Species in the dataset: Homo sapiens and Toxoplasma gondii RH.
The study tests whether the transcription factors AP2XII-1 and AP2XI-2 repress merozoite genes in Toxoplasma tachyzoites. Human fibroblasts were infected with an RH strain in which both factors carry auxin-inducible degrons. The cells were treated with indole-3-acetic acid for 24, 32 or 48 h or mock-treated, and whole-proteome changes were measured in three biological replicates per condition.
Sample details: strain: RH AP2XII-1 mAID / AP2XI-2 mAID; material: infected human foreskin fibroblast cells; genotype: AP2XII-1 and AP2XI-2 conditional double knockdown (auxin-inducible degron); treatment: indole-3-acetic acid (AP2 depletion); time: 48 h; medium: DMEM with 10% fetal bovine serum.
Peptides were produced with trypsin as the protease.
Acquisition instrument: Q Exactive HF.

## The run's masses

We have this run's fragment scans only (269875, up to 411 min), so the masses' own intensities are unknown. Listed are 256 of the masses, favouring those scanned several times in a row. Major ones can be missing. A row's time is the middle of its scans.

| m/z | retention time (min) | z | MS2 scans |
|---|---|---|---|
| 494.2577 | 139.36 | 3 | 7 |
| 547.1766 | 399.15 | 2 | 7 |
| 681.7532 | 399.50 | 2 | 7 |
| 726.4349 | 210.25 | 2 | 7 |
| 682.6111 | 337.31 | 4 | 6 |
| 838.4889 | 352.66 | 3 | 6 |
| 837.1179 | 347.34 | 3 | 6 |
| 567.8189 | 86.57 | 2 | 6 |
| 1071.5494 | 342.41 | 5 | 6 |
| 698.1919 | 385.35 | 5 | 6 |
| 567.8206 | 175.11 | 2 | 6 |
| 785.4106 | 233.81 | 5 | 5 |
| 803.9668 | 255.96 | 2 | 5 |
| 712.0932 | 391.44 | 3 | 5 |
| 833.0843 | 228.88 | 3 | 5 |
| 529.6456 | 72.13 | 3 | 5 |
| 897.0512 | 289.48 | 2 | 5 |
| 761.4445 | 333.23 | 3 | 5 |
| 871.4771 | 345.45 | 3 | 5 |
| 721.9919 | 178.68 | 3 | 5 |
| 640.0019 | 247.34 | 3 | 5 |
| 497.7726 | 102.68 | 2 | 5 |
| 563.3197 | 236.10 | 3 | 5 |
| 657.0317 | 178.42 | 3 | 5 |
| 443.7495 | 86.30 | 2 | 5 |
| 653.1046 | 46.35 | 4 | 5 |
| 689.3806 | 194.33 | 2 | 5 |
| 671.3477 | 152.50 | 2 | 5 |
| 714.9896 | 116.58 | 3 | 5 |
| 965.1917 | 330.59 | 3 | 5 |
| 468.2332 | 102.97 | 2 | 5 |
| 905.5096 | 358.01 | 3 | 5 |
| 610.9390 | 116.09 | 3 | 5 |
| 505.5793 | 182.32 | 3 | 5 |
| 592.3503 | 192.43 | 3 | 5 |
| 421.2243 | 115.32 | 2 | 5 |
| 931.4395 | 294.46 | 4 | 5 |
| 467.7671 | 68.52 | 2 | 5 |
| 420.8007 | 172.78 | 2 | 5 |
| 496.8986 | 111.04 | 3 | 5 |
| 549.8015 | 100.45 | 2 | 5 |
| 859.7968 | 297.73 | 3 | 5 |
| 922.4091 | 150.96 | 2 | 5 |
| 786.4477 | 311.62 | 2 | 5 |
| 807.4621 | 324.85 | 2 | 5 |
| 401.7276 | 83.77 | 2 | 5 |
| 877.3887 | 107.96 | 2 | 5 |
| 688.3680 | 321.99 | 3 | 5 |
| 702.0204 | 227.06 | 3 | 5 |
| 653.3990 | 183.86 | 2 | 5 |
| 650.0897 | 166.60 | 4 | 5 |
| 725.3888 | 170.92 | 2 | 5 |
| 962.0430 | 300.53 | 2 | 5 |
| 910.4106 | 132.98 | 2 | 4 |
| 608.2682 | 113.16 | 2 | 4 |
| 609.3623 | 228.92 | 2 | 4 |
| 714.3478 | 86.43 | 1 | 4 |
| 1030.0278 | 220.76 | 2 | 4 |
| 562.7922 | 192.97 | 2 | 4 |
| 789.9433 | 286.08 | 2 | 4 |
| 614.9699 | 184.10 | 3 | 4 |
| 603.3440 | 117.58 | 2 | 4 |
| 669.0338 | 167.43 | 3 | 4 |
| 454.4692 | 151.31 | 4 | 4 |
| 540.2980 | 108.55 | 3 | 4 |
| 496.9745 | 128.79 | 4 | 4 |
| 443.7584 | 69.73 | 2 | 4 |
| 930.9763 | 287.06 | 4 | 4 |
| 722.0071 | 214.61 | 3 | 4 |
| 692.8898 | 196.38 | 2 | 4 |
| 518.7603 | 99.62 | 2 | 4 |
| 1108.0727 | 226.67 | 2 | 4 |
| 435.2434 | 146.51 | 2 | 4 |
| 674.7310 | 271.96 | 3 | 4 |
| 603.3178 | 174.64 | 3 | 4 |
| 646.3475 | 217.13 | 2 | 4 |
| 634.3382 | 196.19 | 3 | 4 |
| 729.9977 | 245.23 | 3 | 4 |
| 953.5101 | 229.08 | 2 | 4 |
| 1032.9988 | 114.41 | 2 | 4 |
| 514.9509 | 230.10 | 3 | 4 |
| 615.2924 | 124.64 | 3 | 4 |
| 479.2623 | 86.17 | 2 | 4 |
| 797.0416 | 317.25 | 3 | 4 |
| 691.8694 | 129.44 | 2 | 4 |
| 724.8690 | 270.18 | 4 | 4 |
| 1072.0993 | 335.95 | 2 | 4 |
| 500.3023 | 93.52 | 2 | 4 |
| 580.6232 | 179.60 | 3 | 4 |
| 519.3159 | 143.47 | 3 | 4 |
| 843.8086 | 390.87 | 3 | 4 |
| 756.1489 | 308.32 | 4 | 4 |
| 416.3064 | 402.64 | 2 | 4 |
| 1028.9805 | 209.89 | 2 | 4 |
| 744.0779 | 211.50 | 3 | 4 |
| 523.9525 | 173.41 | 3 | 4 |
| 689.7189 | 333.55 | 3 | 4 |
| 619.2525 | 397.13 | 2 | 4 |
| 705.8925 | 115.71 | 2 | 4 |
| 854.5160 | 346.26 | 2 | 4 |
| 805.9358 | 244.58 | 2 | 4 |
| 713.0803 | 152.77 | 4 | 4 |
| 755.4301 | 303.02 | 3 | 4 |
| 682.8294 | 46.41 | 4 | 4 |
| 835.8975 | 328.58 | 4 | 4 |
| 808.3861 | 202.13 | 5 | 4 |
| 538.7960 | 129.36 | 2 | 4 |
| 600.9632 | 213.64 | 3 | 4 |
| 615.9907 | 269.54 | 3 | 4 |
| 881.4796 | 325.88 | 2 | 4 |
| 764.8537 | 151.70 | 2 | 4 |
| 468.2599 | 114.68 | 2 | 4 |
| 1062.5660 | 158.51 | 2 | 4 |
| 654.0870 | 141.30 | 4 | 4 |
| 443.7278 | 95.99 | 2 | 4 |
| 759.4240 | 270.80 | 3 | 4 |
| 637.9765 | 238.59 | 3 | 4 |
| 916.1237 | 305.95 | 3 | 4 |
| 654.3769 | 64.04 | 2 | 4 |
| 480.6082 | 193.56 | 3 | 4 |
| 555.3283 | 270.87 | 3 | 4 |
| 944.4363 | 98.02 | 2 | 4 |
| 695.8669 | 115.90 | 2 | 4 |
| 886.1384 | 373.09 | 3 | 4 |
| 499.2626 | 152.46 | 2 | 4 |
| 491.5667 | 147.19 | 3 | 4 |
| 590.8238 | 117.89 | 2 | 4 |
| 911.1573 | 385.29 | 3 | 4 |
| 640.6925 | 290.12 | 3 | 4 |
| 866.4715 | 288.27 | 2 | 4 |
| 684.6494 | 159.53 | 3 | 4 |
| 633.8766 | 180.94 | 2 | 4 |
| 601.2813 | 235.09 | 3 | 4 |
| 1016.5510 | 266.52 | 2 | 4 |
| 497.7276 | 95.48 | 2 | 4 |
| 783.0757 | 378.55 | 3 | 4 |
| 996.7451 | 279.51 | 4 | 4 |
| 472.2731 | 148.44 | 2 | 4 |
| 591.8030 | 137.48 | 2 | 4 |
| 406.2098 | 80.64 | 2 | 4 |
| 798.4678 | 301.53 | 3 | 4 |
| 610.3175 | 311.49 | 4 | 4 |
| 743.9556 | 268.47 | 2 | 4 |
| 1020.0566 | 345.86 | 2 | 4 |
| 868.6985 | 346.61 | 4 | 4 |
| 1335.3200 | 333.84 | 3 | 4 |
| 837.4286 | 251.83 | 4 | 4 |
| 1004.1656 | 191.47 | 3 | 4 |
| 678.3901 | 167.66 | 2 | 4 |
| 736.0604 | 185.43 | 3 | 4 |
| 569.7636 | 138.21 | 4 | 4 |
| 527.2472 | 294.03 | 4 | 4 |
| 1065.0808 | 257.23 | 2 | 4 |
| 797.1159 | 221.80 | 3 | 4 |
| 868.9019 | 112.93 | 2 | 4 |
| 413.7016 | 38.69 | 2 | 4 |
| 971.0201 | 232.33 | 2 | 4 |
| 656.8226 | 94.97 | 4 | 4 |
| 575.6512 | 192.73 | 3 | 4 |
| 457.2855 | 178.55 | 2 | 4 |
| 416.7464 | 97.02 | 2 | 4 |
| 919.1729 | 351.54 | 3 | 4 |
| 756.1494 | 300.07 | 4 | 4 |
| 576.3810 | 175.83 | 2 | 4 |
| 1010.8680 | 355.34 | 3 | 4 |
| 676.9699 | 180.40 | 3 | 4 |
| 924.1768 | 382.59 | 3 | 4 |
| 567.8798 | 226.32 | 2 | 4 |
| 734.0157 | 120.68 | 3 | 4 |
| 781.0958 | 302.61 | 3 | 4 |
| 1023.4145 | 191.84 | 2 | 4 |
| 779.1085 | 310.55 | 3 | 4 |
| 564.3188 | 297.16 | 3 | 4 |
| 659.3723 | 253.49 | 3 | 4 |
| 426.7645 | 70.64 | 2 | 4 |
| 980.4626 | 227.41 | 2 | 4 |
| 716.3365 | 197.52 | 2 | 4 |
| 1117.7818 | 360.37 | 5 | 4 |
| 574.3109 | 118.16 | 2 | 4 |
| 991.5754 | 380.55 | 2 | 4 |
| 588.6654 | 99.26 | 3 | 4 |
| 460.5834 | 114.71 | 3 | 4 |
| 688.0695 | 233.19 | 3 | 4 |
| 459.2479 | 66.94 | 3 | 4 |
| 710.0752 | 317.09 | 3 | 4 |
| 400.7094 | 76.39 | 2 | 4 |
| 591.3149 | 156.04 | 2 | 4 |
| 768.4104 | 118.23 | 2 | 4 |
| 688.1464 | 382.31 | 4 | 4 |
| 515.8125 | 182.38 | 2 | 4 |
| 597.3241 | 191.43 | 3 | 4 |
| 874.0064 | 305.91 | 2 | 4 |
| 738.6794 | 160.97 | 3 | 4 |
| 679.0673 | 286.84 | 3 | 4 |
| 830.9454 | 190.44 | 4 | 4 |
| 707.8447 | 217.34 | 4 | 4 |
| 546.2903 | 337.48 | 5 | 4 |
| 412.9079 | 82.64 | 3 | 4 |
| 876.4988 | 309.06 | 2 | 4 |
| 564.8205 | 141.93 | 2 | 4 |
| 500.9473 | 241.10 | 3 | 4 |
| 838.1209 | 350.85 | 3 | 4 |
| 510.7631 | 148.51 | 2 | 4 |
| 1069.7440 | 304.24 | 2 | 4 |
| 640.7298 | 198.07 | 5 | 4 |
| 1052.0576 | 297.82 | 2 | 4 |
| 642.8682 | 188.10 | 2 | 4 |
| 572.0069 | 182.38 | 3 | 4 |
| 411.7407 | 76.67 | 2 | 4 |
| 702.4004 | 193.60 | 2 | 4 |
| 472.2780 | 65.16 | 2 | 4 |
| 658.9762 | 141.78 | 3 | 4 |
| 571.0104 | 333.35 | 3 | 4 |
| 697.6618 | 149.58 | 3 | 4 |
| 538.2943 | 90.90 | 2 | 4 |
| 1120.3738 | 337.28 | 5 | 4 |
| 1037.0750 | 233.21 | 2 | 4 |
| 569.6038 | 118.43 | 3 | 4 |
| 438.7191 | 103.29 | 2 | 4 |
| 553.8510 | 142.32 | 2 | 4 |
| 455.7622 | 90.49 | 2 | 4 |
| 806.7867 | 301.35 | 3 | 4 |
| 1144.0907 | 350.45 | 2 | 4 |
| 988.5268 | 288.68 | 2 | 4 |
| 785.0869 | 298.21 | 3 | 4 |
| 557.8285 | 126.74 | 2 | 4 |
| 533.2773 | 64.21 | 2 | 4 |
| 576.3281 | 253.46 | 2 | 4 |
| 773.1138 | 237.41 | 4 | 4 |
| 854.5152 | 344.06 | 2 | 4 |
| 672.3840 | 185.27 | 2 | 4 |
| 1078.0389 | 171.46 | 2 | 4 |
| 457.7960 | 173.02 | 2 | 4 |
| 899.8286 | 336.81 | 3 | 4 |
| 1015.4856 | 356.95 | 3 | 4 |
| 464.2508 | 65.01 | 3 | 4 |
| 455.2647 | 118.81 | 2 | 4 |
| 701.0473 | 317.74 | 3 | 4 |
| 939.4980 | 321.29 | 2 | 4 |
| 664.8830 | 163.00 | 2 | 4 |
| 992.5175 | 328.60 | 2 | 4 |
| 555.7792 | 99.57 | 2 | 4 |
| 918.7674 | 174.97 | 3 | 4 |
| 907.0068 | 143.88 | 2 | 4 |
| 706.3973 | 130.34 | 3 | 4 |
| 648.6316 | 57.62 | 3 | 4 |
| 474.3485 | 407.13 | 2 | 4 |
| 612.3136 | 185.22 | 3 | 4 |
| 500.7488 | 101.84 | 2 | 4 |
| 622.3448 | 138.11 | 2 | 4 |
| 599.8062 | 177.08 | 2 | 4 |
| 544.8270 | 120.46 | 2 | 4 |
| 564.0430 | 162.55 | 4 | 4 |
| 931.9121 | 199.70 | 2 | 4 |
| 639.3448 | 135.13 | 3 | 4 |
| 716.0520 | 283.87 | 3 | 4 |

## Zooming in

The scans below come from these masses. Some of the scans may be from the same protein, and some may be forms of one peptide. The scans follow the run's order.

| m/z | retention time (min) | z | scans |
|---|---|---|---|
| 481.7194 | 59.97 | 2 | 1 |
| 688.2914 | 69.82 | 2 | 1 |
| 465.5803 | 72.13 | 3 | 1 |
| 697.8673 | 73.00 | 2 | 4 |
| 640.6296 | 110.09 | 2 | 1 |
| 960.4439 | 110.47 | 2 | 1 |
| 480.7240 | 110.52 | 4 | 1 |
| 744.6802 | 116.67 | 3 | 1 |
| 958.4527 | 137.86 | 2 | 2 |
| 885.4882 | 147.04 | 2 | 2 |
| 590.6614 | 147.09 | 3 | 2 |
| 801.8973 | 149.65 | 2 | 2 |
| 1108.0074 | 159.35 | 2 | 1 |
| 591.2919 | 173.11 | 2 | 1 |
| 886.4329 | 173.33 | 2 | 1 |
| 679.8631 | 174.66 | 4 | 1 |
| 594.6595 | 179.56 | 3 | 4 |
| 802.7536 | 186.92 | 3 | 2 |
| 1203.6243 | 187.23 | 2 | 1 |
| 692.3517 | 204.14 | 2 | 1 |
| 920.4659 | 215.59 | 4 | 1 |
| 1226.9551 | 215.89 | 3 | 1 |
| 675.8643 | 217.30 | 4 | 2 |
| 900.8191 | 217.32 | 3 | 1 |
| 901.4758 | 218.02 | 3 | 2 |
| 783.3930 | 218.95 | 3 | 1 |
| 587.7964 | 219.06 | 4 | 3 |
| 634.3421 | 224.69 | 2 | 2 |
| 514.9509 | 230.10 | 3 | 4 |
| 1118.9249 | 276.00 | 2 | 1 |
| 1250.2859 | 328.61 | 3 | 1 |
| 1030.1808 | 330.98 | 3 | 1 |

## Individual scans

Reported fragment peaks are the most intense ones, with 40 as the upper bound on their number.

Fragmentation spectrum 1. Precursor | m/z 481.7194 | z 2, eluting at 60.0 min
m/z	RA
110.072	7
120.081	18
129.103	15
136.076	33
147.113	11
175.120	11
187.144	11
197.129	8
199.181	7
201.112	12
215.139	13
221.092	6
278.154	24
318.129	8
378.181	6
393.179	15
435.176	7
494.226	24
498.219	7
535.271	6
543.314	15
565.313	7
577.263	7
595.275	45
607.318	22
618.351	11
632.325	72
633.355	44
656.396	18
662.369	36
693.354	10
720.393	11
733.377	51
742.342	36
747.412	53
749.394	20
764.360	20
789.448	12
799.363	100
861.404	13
Potential peptides:
1. YGFTTDMK - confident
Source protein: 2-oxoglutarate dehydrogenase, mitochondrial (BN1205_103920, A0A125YTY5, Toxoplasma gondii)
Assignments: 120.081 -> F immonium, 129.103 -> y_1-H2O+, 136.076 -> Y immonium, 147.113 -> y_1+, 221.092 -> b_2+, 278.154 -> y_2+, 318.129 -> internal-TTD, 393.179 -> y_3+, 494.226 -> y_4+, 577.263 -> y_5-H2O+, 595.275 -> y_5+, 742.342 -> y_6+, 799.363 -> y_7+

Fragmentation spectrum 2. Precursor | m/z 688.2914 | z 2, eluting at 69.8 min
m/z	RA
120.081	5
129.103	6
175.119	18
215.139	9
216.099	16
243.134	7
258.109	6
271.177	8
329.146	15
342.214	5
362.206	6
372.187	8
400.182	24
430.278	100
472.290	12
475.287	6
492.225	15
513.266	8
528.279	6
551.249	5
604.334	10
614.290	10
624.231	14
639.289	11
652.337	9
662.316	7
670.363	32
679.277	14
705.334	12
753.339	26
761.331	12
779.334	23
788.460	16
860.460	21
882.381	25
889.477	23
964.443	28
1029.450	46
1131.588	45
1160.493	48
Potential peptides:
1. SQMFENFC(cam)GQK - confident
Source protein: 2-oxoglutarate dehydrogenase, mitochondrial (BN1205_103920, A0A125YTY5, Toxoplasma gondii)
Assignments: 120.081 -> F immonium, 129.103 -> y_1-H2O+, 216.099 -> b_2+, 492.225 -> y_4+, 639.289 -> y_5+, 753.339 -> y_6+, 882.381 -> y_7+, 1029.450 -> y_8+, 1160.493 -> y_9+

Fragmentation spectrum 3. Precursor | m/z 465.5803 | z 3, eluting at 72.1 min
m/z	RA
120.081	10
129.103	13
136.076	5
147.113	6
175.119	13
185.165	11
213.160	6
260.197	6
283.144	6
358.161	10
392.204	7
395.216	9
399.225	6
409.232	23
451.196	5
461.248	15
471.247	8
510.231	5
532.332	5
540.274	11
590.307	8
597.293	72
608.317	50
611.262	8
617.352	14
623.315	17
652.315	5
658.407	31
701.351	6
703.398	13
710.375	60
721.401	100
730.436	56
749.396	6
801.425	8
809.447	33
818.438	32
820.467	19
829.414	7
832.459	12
Potential peptides:
1. EGVNSVVIGMPHR - confident
Source protein: 2-oxoglutarate dehydrogenase, mitochondrial (BN1205_103920, A0A125YTY5, Toxoplasma gondii)
Assignments: 175.119 -> y_1+, 392.204 -> y_3-NH3+, 409.232 -> y_3+, 540.274 -> y_4+, 597.293 -> y_5+, 710.375 -> y_6+, 809.447 -> y_7+

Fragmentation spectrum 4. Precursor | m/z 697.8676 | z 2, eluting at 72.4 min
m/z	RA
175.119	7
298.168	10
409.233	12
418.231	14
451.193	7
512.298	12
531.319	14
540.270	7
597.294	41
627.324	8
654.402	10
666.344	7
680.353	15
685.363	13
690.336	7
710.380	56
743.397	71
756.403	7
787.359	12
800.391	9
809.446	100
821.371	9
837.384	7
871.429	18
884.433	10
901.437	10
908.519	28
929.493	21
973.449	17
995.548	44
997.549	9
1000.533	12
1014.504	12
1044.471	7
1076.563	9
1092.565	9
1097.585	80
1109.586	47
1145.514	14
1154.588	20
The same neutral mass as scan 3, at another charge and at about the same time. Shared peaks include that scan's y_1+, y_3+, y_4+, y_5+, y_6+ and y_7+.
Potential peptides:
1. EGVNSVVIGMPHR - confident
Source protein: 2-oxoglutarate dehydrogenase, mitochondrial (BN1205_103920, A0A125YTY5, Toxoplasma gondii)
Assignments: 175.119 -> y_1+, 409.233 -> y_3+, 540.270 -> y_4+, 597.294 -> y_5+, 685.363 -> b_7+, 710.380 -> y_6+, 809.446 -> y_7+, 908.519 -> y_8+, 995.548 -> y_9+, 1092.565 -> y_10-NH3+, 1109.586 -> y_10+
Likely also present: TPVPASVPDLPSSK [z=2] - 418.231 -> y_4+, 531.319 -> y_5+, 743.397 -> y_7+, 929.493 -> y_9+, 1000.533 -> y_10+, 1097.585 -> y_11+

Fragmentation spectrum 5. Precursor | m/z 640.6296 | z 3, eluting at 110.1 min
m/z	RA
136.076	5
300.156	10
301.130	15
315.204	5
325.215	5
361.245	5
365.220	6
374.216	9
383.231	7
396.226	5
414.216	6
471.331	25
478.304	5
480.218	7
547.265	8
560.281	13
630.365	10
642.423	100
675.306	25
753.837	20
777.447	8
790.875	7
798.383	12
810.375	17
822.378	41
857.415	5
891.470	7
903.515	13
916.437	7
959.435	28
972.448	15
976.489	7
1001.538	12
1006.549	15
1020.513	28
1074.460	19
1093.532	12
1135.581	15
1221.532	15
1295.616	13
Potential peptides:
1. YHLGVEFDHFDADAQR - confident
Source protein: 2-oxoglutarate dehydrogenase, mitochondrial (BN1205_103920, A0A125YTY5, Toxoplasma gondii)
Assignments: 136.076 -> Y immonium, 301.130 -> b_2+, 374.216 -> y_3+, 414.216 -> b_3+, 480.218 -> y_8++, 560.281 -> y_5+, 675.306 -> y_6+, 753.837 -> y_13++, 810.375 -> y_14++, 822.378 -> y_7+, 959.435 -> y_8+, 1074.460 -> y_9+, 1221.532 -> y_10+

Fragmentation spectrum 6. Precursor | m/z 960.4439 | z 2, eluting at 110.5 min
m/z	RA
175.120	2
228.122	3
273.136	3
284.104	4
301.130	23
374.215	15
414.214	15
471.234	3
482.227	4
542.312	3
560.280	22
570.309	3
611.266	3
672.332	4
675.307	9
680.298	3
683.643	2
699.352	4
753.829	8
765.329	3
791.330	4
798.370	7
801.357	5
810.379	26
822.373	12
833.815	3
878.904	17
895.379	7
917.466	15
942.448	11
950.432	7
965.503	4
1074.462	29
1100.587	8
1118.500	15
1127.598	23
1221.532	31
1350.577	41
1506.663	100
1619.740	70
The same neutral mass as scan 5, in a different charge state and at about the same time. Recurring here: scan 5's y_3+, y_5+, y_6+, y_7+, y_9+, y_10+, y_13++ and y_14++.
Potential peptides:
1. YHLGVEFDHFDADAQR - confident
Source protein: 2-oxoglutarate dehydrogenase, mitochondrial (BN1205_103920, A0A125YTY5, Toxoplasma gondii)
Assignments: 175.120 -> y_1+, 273.136 -> a_2+, 301.130 -> b_2+, 374.215 -> y_3+, 414.214 -> b_3+, 471.234 -> b_4+, 542.312 -> a_5+, 560.280 -> y_5+, 570.309 -> b_5+, 611.266 -> y_10++, 675.307 -> y_6+, 699.352 -> b_6+, 753.829 -> y_13++, 810.379 -> y_14++, 822.373 -> y_7+, 878.904 -> y_15++, 1074.462 -> y_9+, 1221.532 -> y_10+, 1350.577 -> y_11+, 1506.663 -> y_13+, 1619.740 -> y_14+

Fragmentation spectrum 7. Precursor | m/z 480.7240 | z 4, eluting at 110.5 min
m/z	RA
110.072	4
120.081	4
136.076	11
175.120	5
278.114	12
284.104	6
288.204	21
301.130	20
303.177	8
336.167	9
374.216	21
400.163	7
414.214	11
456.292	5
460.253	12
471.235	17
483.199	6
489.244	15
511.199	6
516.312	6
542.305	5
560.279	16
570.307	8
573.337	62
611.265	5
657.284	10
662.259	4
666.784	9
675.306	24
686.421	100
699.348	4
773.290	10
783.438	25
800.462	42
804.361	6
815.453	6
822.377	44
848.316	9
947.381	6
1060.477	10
Same neutral mass as scan 5, at another charge and at about the same time. Shared peaks include that scan's b_2+, b_3+, y_3+, y_5+, y_6+ and y_7+.
Potential peptides:
1. YHLGVEFDHFDADAQR - confident
Source protein: 2-oxoglutarate dehydrogenase, mitochondrial (BN1205_103920, A0A125YTY5, Toxoplasma gondii)
Assignments: 110.072 -> H immonium, 120.081 -> F immonium, 136.076 -> Y immonium, 175.120 -> y_1+, 301.130 -> b_2+, 303.177 -> y_2+, 374.216 -> y_3+, 400.163 -> internal-FDH, 414.214 -> b_3+, 471.235 -> b_4+, 489.244 -> y_4+, 542.305 -> a_5+, 560.279 -> y_5+, 570.307 -> b_5+, 611.265 -> y_10++, 666.784 -> y_11-H2O++, 675.306 -> y_6+, 699.348 -> b_6+, 804.361 -> y_7-H2O+, 822.377 -> y_7+

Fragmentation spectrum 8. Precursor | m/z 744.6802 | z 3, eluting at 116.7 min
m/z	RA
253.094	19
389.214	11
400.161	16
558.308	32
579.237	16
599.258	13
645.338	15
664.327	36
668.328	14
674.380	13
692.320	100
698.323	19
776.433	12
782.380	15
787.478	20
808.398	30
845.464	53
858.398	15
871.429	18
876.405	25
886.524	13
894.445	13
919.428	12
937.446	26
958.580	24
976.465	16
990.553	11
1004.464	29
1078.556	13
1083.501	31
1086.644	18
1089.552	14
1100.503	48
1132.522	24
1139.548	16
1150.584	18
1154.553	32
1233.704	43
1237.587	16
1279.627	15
Potential peptides:
1. C(cam)RDFLPSQQYEYSPQWK - confident
Source protein: 2-oxoglutarate dehydrogenase, mitochondrial (BN1205_103920, A0A125YTY5, Toxoplasma gondii)
Assignments: 558.308 -> y_4+, 579.237 -> b_4+, 645.338 -> y_5+, 664.327 -> a_5+, 692.320 -> b_5+, 808.398 -> y_6+, 858.398 -> b_7-H2O+, 876.405 -> b_7+, 919.428 -> y_7-H2O+, 937.446 -> y_7+, 976.465 -> a_8+, 1004.464 -> b_8+, 1100.503 -> y_8+, 1132.522 -> b_9+

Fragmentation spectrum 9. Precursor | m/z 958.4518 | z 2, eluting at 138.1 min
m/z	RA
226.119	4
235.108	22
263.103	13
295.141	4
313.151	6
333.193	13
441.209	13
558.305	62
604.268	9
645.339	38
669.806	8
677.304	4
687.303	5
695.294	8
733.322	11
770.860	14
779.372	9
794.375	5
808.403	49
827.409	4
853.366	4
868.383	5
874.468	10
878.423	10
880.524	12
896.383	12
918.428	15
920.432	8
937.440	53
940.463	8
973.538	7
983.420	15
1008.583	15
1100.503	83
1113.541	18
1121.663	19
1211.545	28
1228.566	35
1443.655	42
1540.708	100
Against scan 8, this peptide measures about 316.13 Da lighter. The peaks in common include that scan's y_4+, y_5+, y_6+, y_7+ and y_8+. Moved by the same mass: scan 8's b_4+ to 263.103 (b_2+ here).
Potential peptides:
1. DFLPSQQYEYSPQWK - confident
Source protein: 2-oxoglutarate dehydrogenase, mitochondrial (BN1205_103920, A0A125YTY5, Toxoplasma gondii)
Assignments: 226.119 -> internal-PQ, 235.108 -> a_2+, 263.103 -> b_2+, 295.141 -> internal-PSQ-H2O, 313.151 -> internal-PSQ, 333.193 -> y_2+, 441.209 -> internal-PSQQ, 558.305 -> y_4+, 645.339 -> y_5+, 669.806 -> y_10-H2O++, 733.322 -> internal-PSQQYE, 770.860 -> y_12++, 808.403 -> y_6+, 827.409 -> y_13++, 937.440 -> y_7+, 1100.503 -> y_8+, 1211.545 -> y_9-NH3+, 1228.566 -> y_9+, 1443.655 -> y_11+, 1540.708 -> y_12+

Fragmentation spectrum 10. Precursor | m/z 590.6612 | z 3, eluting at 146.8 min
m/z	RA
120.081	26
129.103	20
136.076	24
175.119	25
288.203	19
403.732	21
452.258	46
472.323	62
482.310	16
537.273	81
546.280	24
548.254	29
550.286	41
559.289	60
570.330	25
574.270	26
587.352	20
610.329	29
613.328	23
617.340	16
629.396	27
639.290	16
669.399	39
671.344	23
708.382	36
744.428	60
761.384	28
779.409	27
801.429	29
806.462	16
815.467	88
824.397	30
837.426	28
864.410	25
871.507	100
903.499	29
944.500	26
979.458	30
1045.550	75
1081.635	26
Potential peptides:
1. LLNEGVVTEADLQQLK - fairly confident
Source protein: 2-oxoglutarate dehydrogenase, mitochondrial (BN1205_103920, A0A125YTY5, Toxoplasma gondii)
Assignments: 129.103 -> y_1-H2O+, 629.396 -> y_5+, 708.382 -> b_7-NH3+, 744.428 -> y_6+, 815.467 -> y_7+, 944.500 -> y_8+, 1045.550 -> y_9+

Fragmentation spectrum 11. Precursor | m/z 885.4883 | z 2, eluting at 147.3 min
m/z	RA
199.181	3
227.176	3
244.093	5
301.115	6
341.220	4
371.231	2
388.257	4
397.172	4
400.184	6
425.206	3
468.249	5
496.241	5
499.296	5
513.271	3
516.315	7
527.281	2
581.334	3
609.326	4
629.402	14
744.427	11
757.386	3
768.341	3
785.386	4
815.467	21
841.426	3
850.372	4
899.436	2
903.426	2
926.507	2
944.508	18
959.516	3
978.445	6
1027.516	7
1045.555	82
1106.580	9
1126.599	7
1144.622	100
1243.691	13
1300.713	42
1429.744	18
The same neutral mass as scan 10, at another charge and at about the same time. Shared peaks include scan 10's y_5+, y_6+, y_7+, y_8+ and y_9+.
Potential peptides:
1. LLNEGVVTEADLQQLK - confident
Source protein: 2-oxoglutarate dehydrogenase, mitochondrial (BN1205_103920, A0A125YTY5, Toxoplasma gondii)
Assignments: 199.181 -> a_2+, 227.176 -> b_2+, 244.093 -> internal-NE, 301.115 -> internal-NEG, 341.220 -> b_3+, 371.231 -> y_3-NH3+, 388.257 -> y_3+, 400.184 -> internal-NEGV, 516.315 -> y_4+, 527.281 -> b_5+, 609.326 -> b_6-NH3+, 629.402 -> y_5+, 744.427 -> y_6+, 815.467 -> y_7+, 944.508 -> y_8+, 1045.555 -> y_9+, 1144.622 -> y_10+, 1243.691 -> y_11+, 1300.713 -> y_12+, 1429.744 -> y_13+

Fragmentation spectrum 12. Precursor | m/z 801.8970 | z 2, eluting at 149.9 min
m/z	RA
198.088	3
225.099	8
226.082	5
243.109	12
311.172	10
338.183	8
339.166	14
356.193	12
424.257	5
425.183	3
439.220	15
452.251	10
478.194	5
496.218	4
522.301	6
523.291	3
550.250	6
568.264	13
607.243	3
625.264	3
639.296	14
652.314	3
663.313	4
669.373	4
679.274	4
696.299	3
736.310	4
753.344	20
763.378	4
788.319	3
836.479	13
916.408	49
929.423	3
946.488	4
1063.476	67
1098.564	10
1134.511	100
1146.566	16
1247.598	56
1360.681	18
Potential peptides:
1. QNILAFYNAEYEK - confident
Source protein: 2-oxoglutarate dehydrogenase, mitochondrial (BN1205_103920, A0A125YTY5, Toxoplasma gondii)
Assignments: 225.099 -> b_2-H2O+, 226.082 -> b_2-NH3+, 243.109 -> b_2+, 338.183 -> b_3-H2O+, 339.166 -> b_3-NH3+, 356.193 -> b_3+, 425.183 -> internal-FYN, 439.220 -> y_3+, 452.251 -> b_4-NH3+, 478.194 -> internal-YNAE, 496.218 -> internal-AFYN, 522.301 -> b_5-H2O+, 523.291 -> b_5-NH3+, 550.250 -> y_4-H2O+, 568.264 -> y_4+, 639.296 -> y_5+, 669.373 -> b_6-H2O+, 736.310 -> y_6-NH3+, 753.344 -> y_6+, 916.408 -> y_7+, 946.488 -> b_8-H2O+, 1063.476 -> y_8+, 1134.511 -> y_9+, 1146.566 -> b_10-H2O+, 1247.598 -> y_10+, 1360.681 -> y_11+

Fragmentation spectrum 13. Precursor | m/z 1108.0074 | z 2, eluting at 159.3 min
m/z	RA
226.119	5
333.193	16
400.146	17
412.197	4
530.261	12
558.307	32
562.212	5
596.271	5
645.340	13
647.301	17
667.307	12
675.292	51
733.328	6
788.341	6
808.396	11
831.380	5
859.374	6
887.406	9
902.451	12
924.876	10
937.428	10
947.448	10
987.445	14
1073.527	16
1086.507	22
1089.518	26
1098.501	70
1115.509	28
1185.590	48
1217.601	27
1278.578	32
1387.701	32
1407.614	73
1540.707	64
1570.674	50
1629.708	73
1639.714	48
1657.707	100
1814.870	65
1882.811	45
Relative to scan 8, the neutral mass is about 17.02 Da lighter. The peaks in common include that scan's y_4+, y_5+, y_6+ and y_7+. Shifted by that mass: that scan's b_4+ to 562.212, b_5+ to 675.292, b_7+ to 859.374, b_8+ to 987.445, b_9+ to 1115.509.
Potential peptides:
1. C(pyrocam)RDFLPSQQYEYSPQWK - leaning
Source protein: 2-oxoglutarate dehydrogenase, mitochondrial (BN1205_103920, A0A125YTY5, Toxoplasma gondii), if the peptide is right
Assignments: 226.119 -> internal-PQ, 333.193 -> y_2+, 558.307 -> y_4+, 562.212 -> b_4+, 645.340 -> y_5+, 647.301 -> a_5+, 675.292 -> b_5+, 808.396 -> y_6+, 859.374 -> b_7+, 937.428 -> y_7+, 987.445 -> b_8+, 1115.509 -> b_9+, 1278.578 -> b_10+, 1407.614 -> b_11+, 1540.707 -> y_12+, 1570.674 -> b_12+, 1629.708 -> a_13+, 1639.714 -> b_13-H2O+, 1657.707 -> b_13+, 1882.811 -> b_15+

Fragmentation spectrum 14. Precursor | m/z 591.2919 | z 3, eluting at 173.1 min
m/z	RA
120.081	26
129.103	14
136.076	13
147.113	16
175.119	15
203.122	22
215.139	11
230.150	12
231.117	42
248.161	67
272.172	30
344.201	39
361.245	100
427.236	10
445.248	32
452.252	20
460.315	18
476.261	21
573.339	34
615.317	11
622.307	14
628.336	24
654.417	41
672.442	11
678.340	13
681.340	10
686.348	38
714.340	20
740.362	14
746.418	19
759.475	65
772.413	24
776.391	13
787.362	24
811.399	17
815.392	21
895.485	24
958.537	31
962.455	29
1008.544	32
Potential peptides:
1. GPTPAGTLDFEAYGFTK - fairly confident
Source protein: 2-oxoglutarate dehydrogenase, mitochondrial (BN1205_103920, A0A125YTY5, Toxoplasma gondii)
Assignments: 120.081 -> F immonium, 129.103 -> y_1-H2O+, 136.076 -> Y immonium, 147.113 -> y_1+, 230.150 -> y_2-H2O+, 248.161 -> y_2+, 452.252 -> y_4+, 615.317 -> y_5+, 686.348 -> y_6+, 815.392 -> y_7+, 962.455 -> y_8+

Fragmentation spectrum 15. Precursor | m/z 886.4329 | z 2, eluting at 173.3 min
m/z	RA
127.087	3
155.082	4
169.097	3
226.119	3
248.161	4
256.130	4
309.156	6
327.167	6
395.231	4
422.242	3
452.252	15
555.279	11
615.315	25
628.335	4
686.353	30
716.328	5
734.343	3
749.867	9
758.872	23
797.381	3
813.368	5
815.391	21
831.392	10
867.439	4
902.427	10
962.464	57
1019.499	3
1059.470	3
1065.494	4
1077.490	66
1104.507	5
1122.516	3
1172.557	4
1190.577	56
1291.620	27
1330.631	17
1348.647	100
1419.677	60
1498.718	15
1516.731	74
The same neutral mass as scan 14, at another charge and at about the same time. Recurring here: that scan's y_2+, y_4+, y_5+, y_6+, y_7+ and y_8+.
Potential peptides:
1. GPTPAGTLDFEAYGFTK - confident
Source protein: 2-oxoglutarate dehydrogenase, mitochondrial (BN1205_103920, A0A125YTY5, Toxoplasma gondii)
Assignments: 127.087 -> a_2+, 155.082 -> b_2+, 169.097 -> internal-PA, 226.119 -> internal-PAG, 248.161 -> y_2+, 256.130 -> b_3+, 327.167 -> internal-TPAG, 395.231 -> y_3+, 452.252 -> y_4+, 555.279 -> internal-PAGTLD, 615.315 -> y_5+, 686.353 -> y_6+, 749.867 -> y_14-H2O++, 758.872 -> y_14++, 797.381 -> y_7-H2O+, 815.391 -> y_7+, 962.464 -> y_8+, 1059.470 -> y_9-H2O+, 1077.490 -> y_9+, 1172.557 -> y_10-H2O+, 1190.577 -> y_10+, 1291.620 -> y_11+, 1330.631 -> y_12-H2O+, 1348.647 -> y_12+, 1419.677 -> y_13+, 1498.718 -> y_14-H2O+, 1516.731 -> y_14+

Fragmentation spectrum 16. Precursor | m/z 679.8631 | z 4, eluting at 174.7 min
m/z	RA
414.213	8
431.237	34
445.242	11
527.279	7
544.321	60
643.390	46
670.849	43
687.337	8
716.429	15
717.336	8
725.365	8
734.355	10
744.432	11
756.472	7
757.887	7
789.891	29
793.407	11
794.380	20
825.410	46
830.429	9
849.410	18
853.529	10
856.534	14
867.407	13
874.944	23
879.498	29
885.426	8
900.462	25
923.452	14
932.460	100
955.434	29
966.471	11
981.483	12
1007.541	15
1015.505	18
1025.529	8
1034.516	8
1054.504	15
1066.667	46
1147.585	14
Potential peptides:
1. YIHM(ox)GVLANPSHLEAVDPLVIGQAR - confident
Source protein: 2-oxoglutarate dehydrogenase, mitochondrial (BN1205_103920, A0A125YTY5, Toxoplasma gondii)
Assignments: 414.213 -> b_3+, 431.237 -> y_4+, 544.321 -> y_5+, 643.390 -> y_6+, 717.336 -> b_6+, 725.365 -> b_13++, 756.472 -> y_7+, 789.891 -> b_14++, 825.410 -> b_15++, 830.429 -> b_7+, 853.529 -> y_8+, 874.944 -> b_16++, 923.452 -> b_17-H2O++, 932.460 -> b_17++, 1015.505 -> b_9+

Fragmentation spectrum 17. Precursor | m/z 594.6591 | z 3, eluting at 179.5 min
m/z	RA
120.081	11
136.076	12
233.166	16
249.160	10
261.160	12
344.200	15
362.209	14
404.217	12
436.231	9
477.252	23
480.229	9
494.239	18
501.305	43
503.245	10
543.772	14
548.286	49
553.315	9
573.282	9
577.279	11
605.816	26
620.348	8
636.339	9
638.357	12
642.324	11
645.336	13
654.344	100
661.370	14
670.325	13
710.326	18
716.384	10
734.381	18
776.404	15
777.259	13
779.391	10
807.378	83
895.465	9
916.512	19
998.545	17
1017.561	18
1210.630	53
Potential peptides:
1. IFTLPPDFNVHPTVGK - fairly confident
Source protein: 2-oxoglutarate dehydrogenase, mitochondrial (BN1205_103920, A0A125YTY5, Toxoplasma gondii)
Assignments: 120.081 -> F immonium, 233.166 -> a_2+, 261.160 -> b_2+, 344.200 -> b_3-H2O+, 362.209 -> b_3+, 501.305 -> y_5+, 548.286 -> y_10-H2O++, 605.816 -> y_11++, 620.348 -> y_6-H2O+, 645.336 -> y_12-H2O++, 654.344 -> y_12++, 670.325 -> internal-PPDFNV, 710.326 -> internal-PDFNVH, 998.545 -> y_9+, 1210.630 -> y_11+

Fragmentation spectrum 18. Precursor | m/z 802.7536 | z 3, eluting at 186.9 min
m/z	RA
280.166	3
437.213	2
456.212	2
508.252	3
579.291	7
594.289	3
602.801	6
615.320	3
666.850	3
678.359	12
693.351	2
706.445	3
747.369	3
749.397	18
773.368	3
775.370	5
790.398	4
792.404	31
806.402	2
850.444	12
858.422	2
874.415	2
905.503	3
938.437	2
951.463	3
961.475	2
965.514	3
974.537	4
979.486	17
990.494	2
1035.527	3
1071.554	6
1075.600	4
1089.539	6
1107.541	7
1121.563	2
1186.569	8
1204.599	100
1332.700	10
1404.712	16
Potential peptides:
1. GHEIAAVNPLSLPQETPFVSGSR - confident
Source protein: 2-oxoglutarate dehydrogenase, mitochondrial (BN1205_103920, A0A125YTY5, Toxoplasma gondii)
Assignments: 437.213 -> b_4+, 456.212 -> internal-PQET, 508.252 -> b_5+, 579.291 -> b_6+, 594.289 -> y_11-NH3++, 602.801 -> y_11++, 678.359 -> b_7+, 749.397 -> y_7+, 775.370 -> b_8-NH3+, 792.404 -> b_8+, 850.444 -> y_8+, 961.475 -> y_9-H2O+, 979.486 -> y_9+, 1035.527 -> b_20-H2O++, 1071.554 -> b_11-H2O+, 1089.539 -> y_10-H2O+, 1107.541 -> y_10+, 1204.599 -> y_11+, 1404.712 -> y_13+

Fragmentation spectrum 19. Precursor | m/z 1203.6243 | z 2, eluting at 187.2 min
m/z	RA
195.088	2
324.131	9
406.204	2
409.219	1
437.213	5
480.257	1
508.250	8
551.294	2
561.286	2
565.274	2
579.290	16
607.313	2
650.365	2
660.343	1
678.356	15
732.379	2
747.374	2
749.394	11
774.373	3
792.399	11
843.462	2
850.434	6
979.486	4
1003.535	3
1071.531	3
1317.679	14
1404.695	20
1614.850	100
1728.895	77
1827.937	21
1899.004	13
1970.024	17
The same neutral mass as scan 18, in a different charge state and at about the same time. Shared peaks include scan 18's b_5+, b_6+, b_7+, b_8+, y_7+, y_8+, y_9+ and y_13+.
Potential peptides:
1. GHEIAAVNPLSLPQETPFVSGSR - confident
Source protein: 2-oxoglutarate dehydrogenase, mitochondrial (BN1205_103920, A0A125YTY5, Toxoplasma gondii)
Assignments: 195.088 -> b_2+, 324.131 -> b_3+, 406.204 -> y_4+, 409.219 -> a_4+, 437.213 -> b_4+, 480.257 -> a_5+, 508.250 -> b_5+, 551.294 -> a_6+, 561.286 -> b_6-H2O+, 579.290 -> b_6+, 650.365 -> b_13++, 660.343 -> b_7-H2O+, 678.356 -> b_7+, 749.394 -> y_7+, 792.399 -> b_8+, 850.434 -> y_8+, 979.486 -> y_9+, 1317.679 -> y_12+, 1404.695 -> y_13+, 1614.850 -> y_15+, 1728.895 -> y_16+, 1827.937 -> y_17+, 1899.004 -> y_18+, 1970.024 -> y_19+

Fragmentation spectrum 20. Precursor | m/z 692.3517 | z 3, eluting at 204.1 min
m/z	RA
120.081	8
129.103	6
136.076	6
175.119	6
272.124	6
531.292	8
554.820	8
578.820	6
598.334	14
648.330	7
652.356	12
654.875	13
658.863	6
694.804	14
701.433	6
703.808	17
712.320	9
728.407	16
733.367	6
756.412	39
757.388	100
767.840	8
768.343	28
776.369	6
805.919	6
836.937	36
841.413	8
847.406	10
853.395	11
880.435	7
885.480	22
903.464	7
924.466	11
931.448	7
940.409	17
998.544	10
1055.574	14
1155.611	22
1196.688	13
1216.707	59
Potential peptides:
1. VDGMC(cam)GFLSPEFPPRPLR - fairly confident
Source protein: 2-oxoglutarate dehydrogenase, mitochondrial (BN1205_103920, A0A125YTY5, Toxoplasma gondii)
Assignments: 120.081 -> F immonium, 175.119 -> y_1+, 272.124 -> b_3+, 554.820 -> y_9++, 598.334 -> y_10++, 654.875 -> y_11++, 728.407 -> y_12++, 836.937 -> y_14++

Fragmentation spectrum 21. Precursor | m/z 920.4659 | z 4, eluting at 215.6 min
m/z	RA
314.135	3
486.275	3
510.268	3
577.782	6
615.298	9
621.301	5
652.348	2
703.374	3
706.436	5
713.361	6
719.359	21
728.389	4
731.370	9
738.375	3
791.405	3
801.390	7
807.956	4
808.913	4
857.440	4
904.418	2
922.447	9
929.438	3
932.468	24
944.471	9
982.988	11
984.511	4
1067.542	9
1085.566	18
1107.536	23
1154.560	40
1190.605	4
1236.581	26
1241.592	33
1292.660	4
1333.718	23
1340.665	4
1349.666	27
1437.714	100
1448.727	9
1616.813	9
Potential peptides:
1. GAPFISSAPGSLPAGASFVTPESLPVSPQQSVHDTSR - fairly confident
Source protein: 2-oxoglutarate dehydrogenase, mitochondrial (BN1205_103920, A0A125YTY5, Toxoplasma gondii)
Assignments: 314.135 -> internal-PES, 486.275 -> b_5+, 577.782 -> y_10++, 621.301 -> y_11++, 713.361 -> b_8-H2O+, 719.359 -> y_13++, 731.370 -> b_8+, 801.390 -> y_7+, 929.438 -> y_8+, 932.468 -> y_17++, 982.988 -> y_18++, 1085.566 -> b_12+, 1154.560 -> y_10+, 1241.592 -> y_11+, 1292.660 -> b_15-H2O+, 1340.665 -> y_12+, 1437.714 -> y_13+

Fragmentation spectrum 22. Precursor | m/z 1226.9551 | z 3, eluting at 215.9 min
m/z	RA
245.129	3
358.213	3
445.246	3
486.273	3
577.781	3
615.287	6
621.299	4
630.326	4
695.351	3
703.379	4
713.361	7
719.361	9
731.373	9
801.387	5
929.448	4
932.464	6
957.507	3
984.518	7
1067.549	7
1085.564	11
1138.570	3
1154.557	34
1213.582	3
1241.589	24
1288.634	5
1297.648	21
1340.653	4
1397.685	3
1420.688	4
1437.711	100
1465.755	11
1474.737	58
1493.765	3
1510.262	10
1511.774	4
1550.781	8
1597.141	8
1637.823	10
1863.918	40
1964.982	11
The same neutral mass as scan 21, in a different charge state and at about the same time. Shared peaks include that scan's y_10+, y_10++, y_11+, y_11++, y_12+, y_13+, y_13++ and y_17++.
Potential peptides:
1. GAPFISSAPGSLPAGASFVTPESLPVSPQQSVHDTSR - fairly confident
Source protein: 2-oxoglutarate dehydrogenase, mitochondrial (BN1205_103920, A0A125YTY5, Toxoplasma gondii)
Assignments: 245.129 -> y_2-NH3+, 358.213 -> internal-PFI, 445.246 -> internal-PFIS, 486.273 -> b_5+, 577.781 -> y_10++, 615.287 -> y_5+, 621.299 -> y_11++, 703.379 -> a_8+, 713.361 -> b_8-H2O+, 719.361 -> y_13++, 731.373 -> b_8+, 801.387 -> y_7+, 929.448 -> y_8+, 932.464 -> y_17++, 1067.549 -> b_12-H2O+, 1085.564 -> b_12+, 1154.557 -> y_10+, 1241.589 -> y_11+, 1288.634 -> y_25-H2O++, 1297.648 -> y_25++, 1340.653 -> y_12+, 1420.688 -> y_13-NH3+, 1437.711 -> y_13+, 1465.755 -> y_29-H2O++, 1474.737 -> y_29++, 1510.262 -> y_30++, 1550.781 -> y_14+, 1637.823 -> y_15+, 1863.918 -> y_17+, 1964.982 -> y_18+

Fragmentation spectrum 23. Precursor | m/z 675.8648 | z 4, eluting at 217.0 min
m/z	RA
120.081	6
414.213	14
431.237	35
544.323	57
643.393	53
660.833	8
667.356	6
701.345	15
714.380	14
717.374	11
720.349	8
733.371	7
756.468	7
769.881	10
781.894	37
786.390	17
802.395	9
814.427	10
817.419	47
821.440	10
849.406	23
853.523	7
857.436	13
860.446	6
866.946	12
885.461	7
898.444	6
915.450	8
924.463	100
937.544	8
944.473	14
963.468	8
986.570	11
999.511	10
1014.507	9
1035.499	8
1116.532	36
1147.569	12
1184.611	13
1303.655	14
Against scan 16, the neutral mass is about 15.99 Da lighter. The peaks in common include that scan's b_3+, y_4+, y_5+, y_6+, y_7+ and y_8+. Moved by the same mass, divided by the ion's charge: scan 16's b_6+ to 701.345, b_7+ to 814.427, b_9+ to 999.511, b_13++ to 717.374, b_14++ to 781.894.
Potential peptides:
1. YIHMGVLANPSHLEAVDPLVIGQAR - confident
Source protein: 2-oxoglutarate dehydrogenase, mitochondrial (BN1205_103920, A0A125YTY5, Toxoplasma gondii)
Assignments: 414.213 -> b_3+, 431.237 -> y_4+, 544.323 -> y_5+, 643.393 -> y_6+, 660.833 -> b_12++, 667.356 -> y_19+++, 701.345 -> b_6+, 717.374 -> b_13++, 756.468 -> y_7+, 781.894 -> b_14++, 814.427 -> b_7+, 817.419 -> b_15++, 853.523 -> y_8+, 866.946 -> b_16++, 885.461 -> b_8+, 915.450 -> b_17-H2O++, 924.463 -> b_17++, 999.511 -> b_9+

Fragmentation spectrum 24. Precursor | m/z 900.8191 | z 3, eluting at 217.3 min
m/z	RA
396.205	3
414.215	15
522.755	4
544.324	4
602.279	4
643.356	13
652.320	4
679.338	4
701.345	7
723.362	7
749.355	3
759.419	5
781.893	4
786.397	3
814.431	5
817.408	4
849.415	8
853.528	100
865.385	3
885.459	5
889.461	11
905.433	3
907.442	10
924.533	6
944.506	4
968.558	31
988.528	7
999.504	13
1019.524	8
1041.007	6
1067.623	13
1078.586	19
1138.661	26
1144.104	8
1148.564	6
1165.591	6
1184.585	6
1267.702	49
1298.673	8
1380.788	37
The same neutral mass as scan 23, in a different charge state and at about the same time. Shared peaks include scan 23's b_6+, b_7+, b_8+, b_9+, b_14++, b_15++, y_5+ and y_8+.
Potential peptides:
1. YIHMGVLANPSHLEAVDPLVIGQAR - confident
Source protein: 2-oxoglutarate dehydrogenase, mitochondrial (BN1205_103920, A0A125YTY5, Toxoplasma gondii)
Assignments: 396.205 -> b_3-H2O+, 414.215 -> b_3+, 544.324 -> y_5+, 602.279 -> b_5+, 652.320 -> b_12-NH3++, 701.345 -> b_6+, 759.419 -> y_14++, 781.893 -> b_14++, 814.431 -> b_7+, 817.408 -> b_15++, 853.528 -> y_8+, 885.459 -> b_8+, 968.558 -> y_9+, 999.504 -> b_9+, 1067.623 -> y_10+, 1078.586 -> y_21++, 1138.661 -> y_11+, 1144.104 -> y_22++, 1165.591 -> b_11-H2O+, 1267.702 -> y_12+, 1380.788 -> y_13+

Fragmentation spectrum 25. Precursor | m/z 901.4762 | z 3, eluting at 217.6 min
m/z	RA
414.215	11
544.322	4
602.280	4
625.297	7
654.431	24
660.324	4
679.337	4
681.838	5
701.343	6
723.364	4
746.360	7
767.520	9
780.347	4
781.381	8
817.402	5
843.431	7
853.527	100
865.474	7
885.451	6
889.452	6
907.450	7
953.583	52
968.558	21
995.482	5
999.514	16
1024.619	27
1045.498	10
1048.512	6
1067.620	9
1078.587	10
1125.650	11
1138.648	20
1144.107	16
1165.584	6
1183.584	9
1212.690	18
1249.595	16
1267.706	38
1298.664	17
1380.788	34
Potential peptides:
1. YIHMGVLANPSHLEAVDPLVIGQAR via the M+2 peak - fairly confident
Source protein: 2-oxoglutarate dehydrogenase, mitochondrial (BN1205_103920, A0A125YTY5, Toxoplasma gondii)
Assignments: 414.215 -> b_3+, 544.322 -> y_5+, 602.280 -> b_5+, 701.343 -> b_6+, 817.402 -> b_15++, 853.527 -> y_8+, 885.451 -> b_8+, 968.558 -> y_9+, 999.514 -> b_9+, 1067.620 -> y_10+, 1078.587 -> y_21++, 1138.648 -> y_11+, 1144.107 -> y_22++, 1165.584 -> b_11-H2O+, 1183.584 -> b_11+, 1267.706 -> y_12+, 1380.788 -> y_13+

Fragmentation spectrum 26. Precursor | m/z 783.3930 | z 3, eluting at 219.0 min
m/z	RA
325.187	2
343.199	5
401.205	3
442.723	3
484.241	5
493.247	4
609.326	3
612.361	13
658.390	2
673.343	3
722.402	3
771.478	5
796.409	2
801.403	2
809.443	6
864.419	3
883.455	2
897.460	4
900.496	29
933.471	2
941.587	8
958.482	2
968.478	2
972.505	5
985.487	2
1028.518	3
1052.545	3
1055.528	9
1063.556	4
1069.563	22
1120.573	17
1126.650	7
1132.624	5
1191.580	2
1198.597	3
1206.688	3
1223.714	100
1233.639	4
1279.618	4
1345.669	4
Potential peptides:
1. HAVLHDQTTFEPYSIFDSLK - fairly confident
Source protein: 2-oxoglutarate dehydrogenase, mitochondrial (BN1205_103920, A0A125YTY5, Toxoplasma gondii)
Assignments: 401.205 -> b_7++, 442.723 -> b_8-H2O++, 493.247 -> b_9-H2O++, 609.326 -> y_5+, 673.343 -> b_6+, 801.403 -> b_7+, 809.443 -> y_7+, 972.505 -> y_8+, 985.487 -> b_9-H2O+, 1069.563 -> y_9+, 1198.597 -> y_10+, 1279.618 -> b_11+, 1345.669 -> y_11+

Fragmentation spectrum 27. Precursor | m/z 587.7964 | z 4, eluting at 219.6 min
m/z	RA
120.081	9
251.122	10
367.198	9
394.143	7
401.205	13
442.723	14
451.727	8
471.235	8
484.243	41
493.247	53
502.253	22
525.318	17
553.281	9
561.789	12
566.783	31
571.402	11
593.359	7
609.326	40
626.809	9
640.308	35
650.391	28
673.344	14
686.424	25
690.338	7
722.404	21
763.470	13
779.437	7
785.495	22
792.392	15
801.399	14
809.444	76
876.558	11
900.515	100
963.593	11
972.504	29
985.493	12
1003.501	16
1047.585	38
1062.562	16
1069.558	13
The same neutral mass as scan 26, in a different charge state. The peaks in common include scan 26's b_6+, b_7+, b_7++, y_5+, y_7+, y_8+ and y_9+.
Potential peptides:
1. HAVLHDQTTFEPYSIFDSLK - fairly confident
Source protein: 2-oxoglutarate dehydrogenase, mitochondrial (BN1205_103920, A0A125YTY5, Toxoplasma gondii)
Assignments: 120.081 -> F immonium, 401.205 -> b_7++, 442.723 -> b_8-H2O++, 451.727 -> b_8++, 493.247 -> b_9-H2O++, 502.253 -> b_9++, 566.783 -> b_10-H2O++, 609.326 -> y_5+, 640.308 -> b_11++, 673.344 -> b_6+, 722.404 -> y_6+, 801.399 -> b_7+, 809.444 -> y_7+, 972.504 -> y_8+, 985.493 -> b_9-H2O+, 1003.501 -> b_9+, 1069.558 -> y_9+

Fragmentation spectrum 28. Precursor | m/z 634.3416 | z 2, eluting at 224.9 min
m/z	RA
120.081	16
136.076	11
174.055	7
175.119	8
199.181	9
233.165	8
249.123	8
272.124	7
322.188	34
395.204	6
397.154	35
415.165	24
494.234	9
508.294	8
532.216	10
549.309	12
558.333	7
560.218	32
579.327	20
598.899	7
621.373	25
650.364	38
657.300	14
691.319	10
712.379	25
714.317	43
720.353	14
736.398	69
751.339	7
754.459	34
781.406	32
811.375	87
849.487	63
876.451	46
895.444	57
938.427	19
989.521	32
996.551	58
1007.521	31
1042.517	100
Potential peptides:
1. GDVFIDLIGYR - confident
Source protein: 2-oxoglutarate dehydrogenase, mitochondrial (BN1205_103920, A0A125YTY5, Toxoplasma gondii)
Assignments: 120.081 -> F immonium, 136.076 -> Y immonium, 175.119 -> y_1+, 272.124 -> b_3+, 395.204 -> y_3+, 508.294 -> y_4+, 621.373 -> y_5+, 736.398 -> y_6+, 849.487 -> y_7+, 996.551 -> y_8+

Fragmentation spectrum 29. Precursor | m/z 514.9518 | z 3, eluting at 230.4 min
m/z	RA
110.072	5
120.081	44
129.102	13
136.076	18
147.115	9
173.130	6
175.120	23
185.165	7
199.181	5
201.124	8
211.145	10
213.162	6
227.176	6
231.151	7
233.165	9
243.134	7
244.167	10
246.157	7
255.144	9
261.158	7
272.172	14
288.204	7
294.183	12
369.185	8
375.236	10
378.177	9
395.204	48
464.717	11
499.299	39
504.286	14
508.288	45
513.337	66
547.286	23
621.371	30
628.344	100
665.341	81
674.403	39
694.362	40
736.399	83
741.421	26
Against scan 28, the neutral mass is about 275.16 Da heavier. Shared peaks include scan 28's y_1+, y_3+, y_4+, y_5+ and y_6+. Moved by the same mass: that scan's b_3+ to 547.286 (b_5+ here).
Potential peptides:
1. FKGDVFIDLIGYR - confident
Source protein: 2-oxoglutarate dehydrogenase, mitochondrial (BN1205_103920, A0A125YTY5, Toxoplasma gondii)
Assignments: 120.081 -> F immonium, 136.076 -> Y immonium, 175.120 -> y_1+, 378.177 -> y_3-NH3+, 395.204 -> y_3+, 508.288 -> y_4+, 547.286 -> b_5+, 621.371 -> y_5+, 694.362 -> b_6+, 736.399 -> y_6+

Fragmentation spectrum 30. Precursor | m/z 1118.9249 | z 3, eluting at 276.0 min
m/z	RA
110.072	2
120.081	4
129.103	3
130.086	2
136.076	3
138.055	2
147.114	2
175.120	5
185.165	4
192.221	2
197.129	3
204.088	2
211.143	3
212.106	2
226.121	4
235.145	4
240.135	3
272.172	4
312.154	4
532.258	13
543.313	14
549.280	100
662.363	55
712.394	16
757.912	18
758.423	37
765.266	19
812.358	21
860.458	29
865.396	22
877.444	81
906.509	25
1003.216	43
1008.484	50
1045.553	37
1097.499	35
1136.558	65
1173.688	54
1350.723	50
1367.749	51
Potential peptides:
1. VLPVILHGDASVAGQGVVYETLQMSQLPNYR - tentative
Source protein: 2-oxoglutarate dehydrogenase, mitochondrial (BN1205_103920, A0A125YTY5, Toxoplasma gondii), if the peptide is right
Assignments: 110.072 -> H immonium, 136.076 -> Y immonium, 175.120 -> y_1+, 185.165 -> a_2+, 197.129 -> internal-PV, 211.143 -> internal-LP, 532.258 -> y_4-NH3+, 549.280 -> y_4+, 662.363 -> y_5+, 757.912 -> b_16++, 877.444 -> y_7+, 1008.484 -> y_8+, 1136.558 -> y_9+

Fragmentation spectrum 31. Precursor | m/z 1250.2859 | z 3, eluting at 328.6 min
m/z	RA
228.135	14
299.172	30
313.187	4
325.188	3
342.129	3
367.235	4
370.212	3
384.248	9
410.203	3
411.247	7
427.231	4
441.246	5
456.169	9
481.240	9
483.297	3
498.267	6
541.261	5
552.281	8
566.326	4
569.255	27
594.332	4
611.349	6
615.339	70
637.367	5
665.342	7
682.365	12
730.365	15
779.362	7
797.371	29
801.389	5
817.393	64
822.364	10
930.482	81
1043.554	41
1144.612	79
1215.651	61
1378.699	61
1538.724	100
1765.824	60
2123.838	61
Potential peptides:
1. LNAIQAAPDENLIDFGTAENLC(cam)YATLLSDGFHVR - fairly confident
Source protein: 2-oxoglutarate dehydrogenase, mitochondrial (BN1205_103920, A0A125YTY5, Toxoplasma gondii)
Assignments: 228.135 -> b_2+, 299.172 -> b_3+, 313.187 -> internal-AIQ, 342.129 -> internal-PDE, 411.247 -> y_3+, 427.231 -> internal-NAIQ, 569.255 -> internal-PDENL, 594.332 -> b_6-NH3+, 611.349 -> b_6+, 615.339 -> y_5+, 730.365 -> y_6+, 817.393 -> y_7+, 930.482 -> y_8+, 1144.612 -> y_10+, 1215.651 -> y_11+

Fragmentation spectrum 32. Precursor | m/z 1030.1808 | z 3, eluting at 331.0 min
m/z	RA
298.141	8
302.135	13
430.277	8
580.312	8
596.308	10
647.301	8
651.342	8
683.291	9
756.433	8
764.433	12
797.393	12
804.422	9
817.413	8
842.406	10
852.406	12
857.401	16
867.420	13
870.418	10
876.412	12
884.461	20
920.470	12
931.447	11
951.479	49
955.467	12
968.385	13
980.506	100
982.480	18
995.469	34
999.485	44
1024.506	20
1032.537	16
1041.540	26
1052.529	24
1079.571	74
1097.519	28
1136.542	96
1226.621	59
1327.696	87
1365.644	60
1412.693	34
Potential peptides:
1. ALDAPVFHVNADDPEAVTFVSELALEYR - fairly confident
Source protein: 2-oxoglutarate dehydrogenase, mitochondrial (BN1205_103920, A0A125YTY5, Toxoplasma gondii)
Assignments: 298.141 -> internal-PEA, 580.312 -> y_4+, 651.342 -> y_5+, 764.433 -> y_6+, 980.506 -> y_8+, 1024.506 -> prec-NH3+++, 1079.571 -> y_9+, 1226.621 -> y_10+, 1327.696 -> y_11+, 1365.644 -> b_13+

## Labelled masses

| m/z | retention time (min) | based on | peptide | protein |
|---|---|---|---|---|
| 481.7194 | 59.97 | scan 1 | YGFTTDMK | 2-oxoglutarate dehydrogenase, mitochondrial (A0A125YTY5) |
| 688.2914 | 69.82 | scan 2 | SQMFENFC(cam)GQK | 2-oxoglutarate dehydrogenase, mitochondrial (A0A125YTY5) |
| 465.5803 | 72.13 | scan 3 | EGVNSVVIGMPHR | 2-oxoglutarate dehydrogenase, mitochondrial (A0A125YTY5) |
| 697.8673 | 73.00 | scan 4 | EGVNSVVIGMPHR | 2-oxoglutarate dehydrogenase, mitochondrial (A0A125YTY5) |
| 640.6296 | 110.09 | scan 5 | YHLGVEFDHFDADAQR | 2-oxoglutarate dehydrogenase, mitochondrial (A0A125YTY5) |
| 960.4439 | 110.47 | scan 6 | YHLGVEFDHFDADAQR | 2-oxoglutarate dehydrogenase, mitochondrial (A0A125YTY5) |
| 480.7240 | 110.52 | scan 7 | YHLGVEFDHFDADAQR | 2-oxoglutarate dehydrogenase, mitochondrial (A0A125YTY5) |
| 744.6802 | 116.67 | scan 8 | C(cam)RDFLPSQQYEYSPQWK | 2-oxoglutarate dehydrogenase, mitochondrial (A0A125YTY5) |
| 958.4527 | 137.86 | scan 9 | DFLPSQQYEYSPQWK | 2-oxoglutarate dehydrogenase, mitochondrial (A0A125YTY5) |
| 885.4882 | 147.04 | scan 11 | LLNEGVVTEADLQQLK | 2-oxoglutarate dehydrogenase, mitochondrial (A0A125YTY5) |
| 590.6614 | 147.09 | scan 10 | LLNEGVVTEADLQQLK | 2-oxoglutarate dehydrogenase, mitochondrial (A0A125YTY5) |
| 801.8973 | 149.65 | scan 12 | QNILAFYNAEYEK | 2-oxoglutarate dehydrogenase, mitochondrial (A0A125YTY5) |
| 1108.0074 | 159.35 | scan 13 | C(pyrocam)RDFLPSQQYEYSPQWK (uncertain) | 2-oxoglutarate dehydrogenase, mitochondrial (A0A125YTY5), if the peptide is right |
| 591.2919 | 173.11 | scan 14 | GPTPAGTLDFEAYGFTK | 2-oxoglutarate dehydrogenase, mitochondrial (A0A125YTY5) |
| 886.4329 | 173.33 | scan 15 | GPTPAGTLDFEAYGFTK | 2-oxoglutarate dehydrogenase, mitochondrial (A0A125YTY5) |
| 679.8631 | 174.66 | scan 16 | YIHM(ox)GVLANPSHLEAVDPLVIGQAR | 2-oxoglutarate dehydrogenase, mitochondrial (A0A125YTY5) |
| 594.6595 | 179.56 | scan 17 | IFTLPPDFNVHPTVGK | 2-oxoglutarate dehydrogenase, mitochondrial (A0A125YTY5) |
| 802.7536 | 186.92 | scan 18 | GHEIAAVNPLSLPQETPFVSGSR | 2-oxoglutarate dehydrogenase, mitochondrial (A0A125YTY5) |
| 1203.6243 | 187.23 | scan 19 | GHEIAAVNPLSLPQETPFVSGSR | 2-oxoglutarate dehydrogenase, mitochondrial (A0A125YTY5) |
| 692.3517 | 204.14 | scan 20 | VDGMC(cam)GFLSPEFPPRPLR | 2-oxoglutarate dehydrogenase, mitochondrial (A0A125YTY5) |
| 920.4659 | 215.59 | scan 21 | GAPFISSAPGSLPAGASFVTPESLPVSPQQSVHDTSR | 2-oxoglutarate dehydrogenase, mitochondrial (A0A125YTY5) |
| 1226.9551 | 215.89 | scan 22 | GAPFISSAPGSLPAGASFVTPESLPVSPQQSVHDTSR | 2-oxoglutarate dehydrogenase, mitochondrial (A0A125YTY5) |
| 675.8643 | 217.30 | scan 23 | YIHMGVLANPSHLEAVDPLVIGQAR | 2-oxoglutarate dehydrogenase, mitochondrial (A0A125YTY5) |
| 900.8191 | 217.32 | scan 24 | YIHMGVLANPSHLEAVDPLVIGQAR | 2-oxoglutarate dehydrogenase, mitochondrial (A0A125YTY5) |
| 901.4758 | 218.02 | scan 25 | YIHMGVLANPSHLEAVDPLVIGQAR via the M+2 peak | 2-oxoglutarate dehydrogenase, mitochondrial (A0A125YTY5) |
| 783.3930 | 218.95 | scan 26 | HAVLHDQTTFEPYSIFDSLK | 2-oxoglutarate dehydrogenase, mitochondrial (A0A125YTY5) |
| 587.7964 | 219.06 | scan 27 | HAVLHDQTTFEPYSIFDSLK | 2-oxoglutarate dehydrogenase, mitochondrial (A0A125YTY5) |
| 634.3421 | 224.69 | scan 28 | GDVFIDLIGYR | 2-oxoglutarate dehydrogenase, mitochondrial (A0A125YTY5) |
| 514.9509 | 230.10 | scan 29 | FKGDVFIDLIGYR | 2-oxoglutarate dehydrogenase, mitochondrial (A0A125YTY5) |
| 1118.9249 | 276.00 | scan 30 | VLPVILHGDASVAGQGVVYETLQMSQLPNYR (uncertain) | 2-oxoglutarate dehydrogenase, mitochondrial (A0A125YTY5), if the peptide is right |
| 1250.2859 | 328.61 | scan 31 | LNAIQAAPDENLIDFGTAENLC(cam)YATLLSDGFHVR | 2-oxoglutarate dehydrogenase, mitochondrial (A0A125YTY5) |
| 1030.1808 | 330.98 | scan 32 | ALDAPVFHVNADDPEAVTFVSELALEYR | 2-oxoglutarate dehydrogenase, mitochondrial (A0A125YTY5) |

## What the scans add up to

- Scans 1, 2, 3, 4, 5, 6, 7, 8, 9, 10, 11, 12, 14, 15, 16, 17, 18, 19, 20, 21, 22, 23, 24, 25, 26, 27, 28, 29, 31 and 32: 19 peptides of 2-oxoglutarate dehydrogenase, mitochondrial (BN1205_103920, A0A125YTY5, Toxoplasma gondii). These scans cover residues 158-194, 206-245, 256-273, 313-320, 330-340, 369-381, 421-461, 539-566, 569-581, 616-661, 689-704, 710-743 and 758-777 of its 1116 residues. Scans 13 and 30 may belong here too.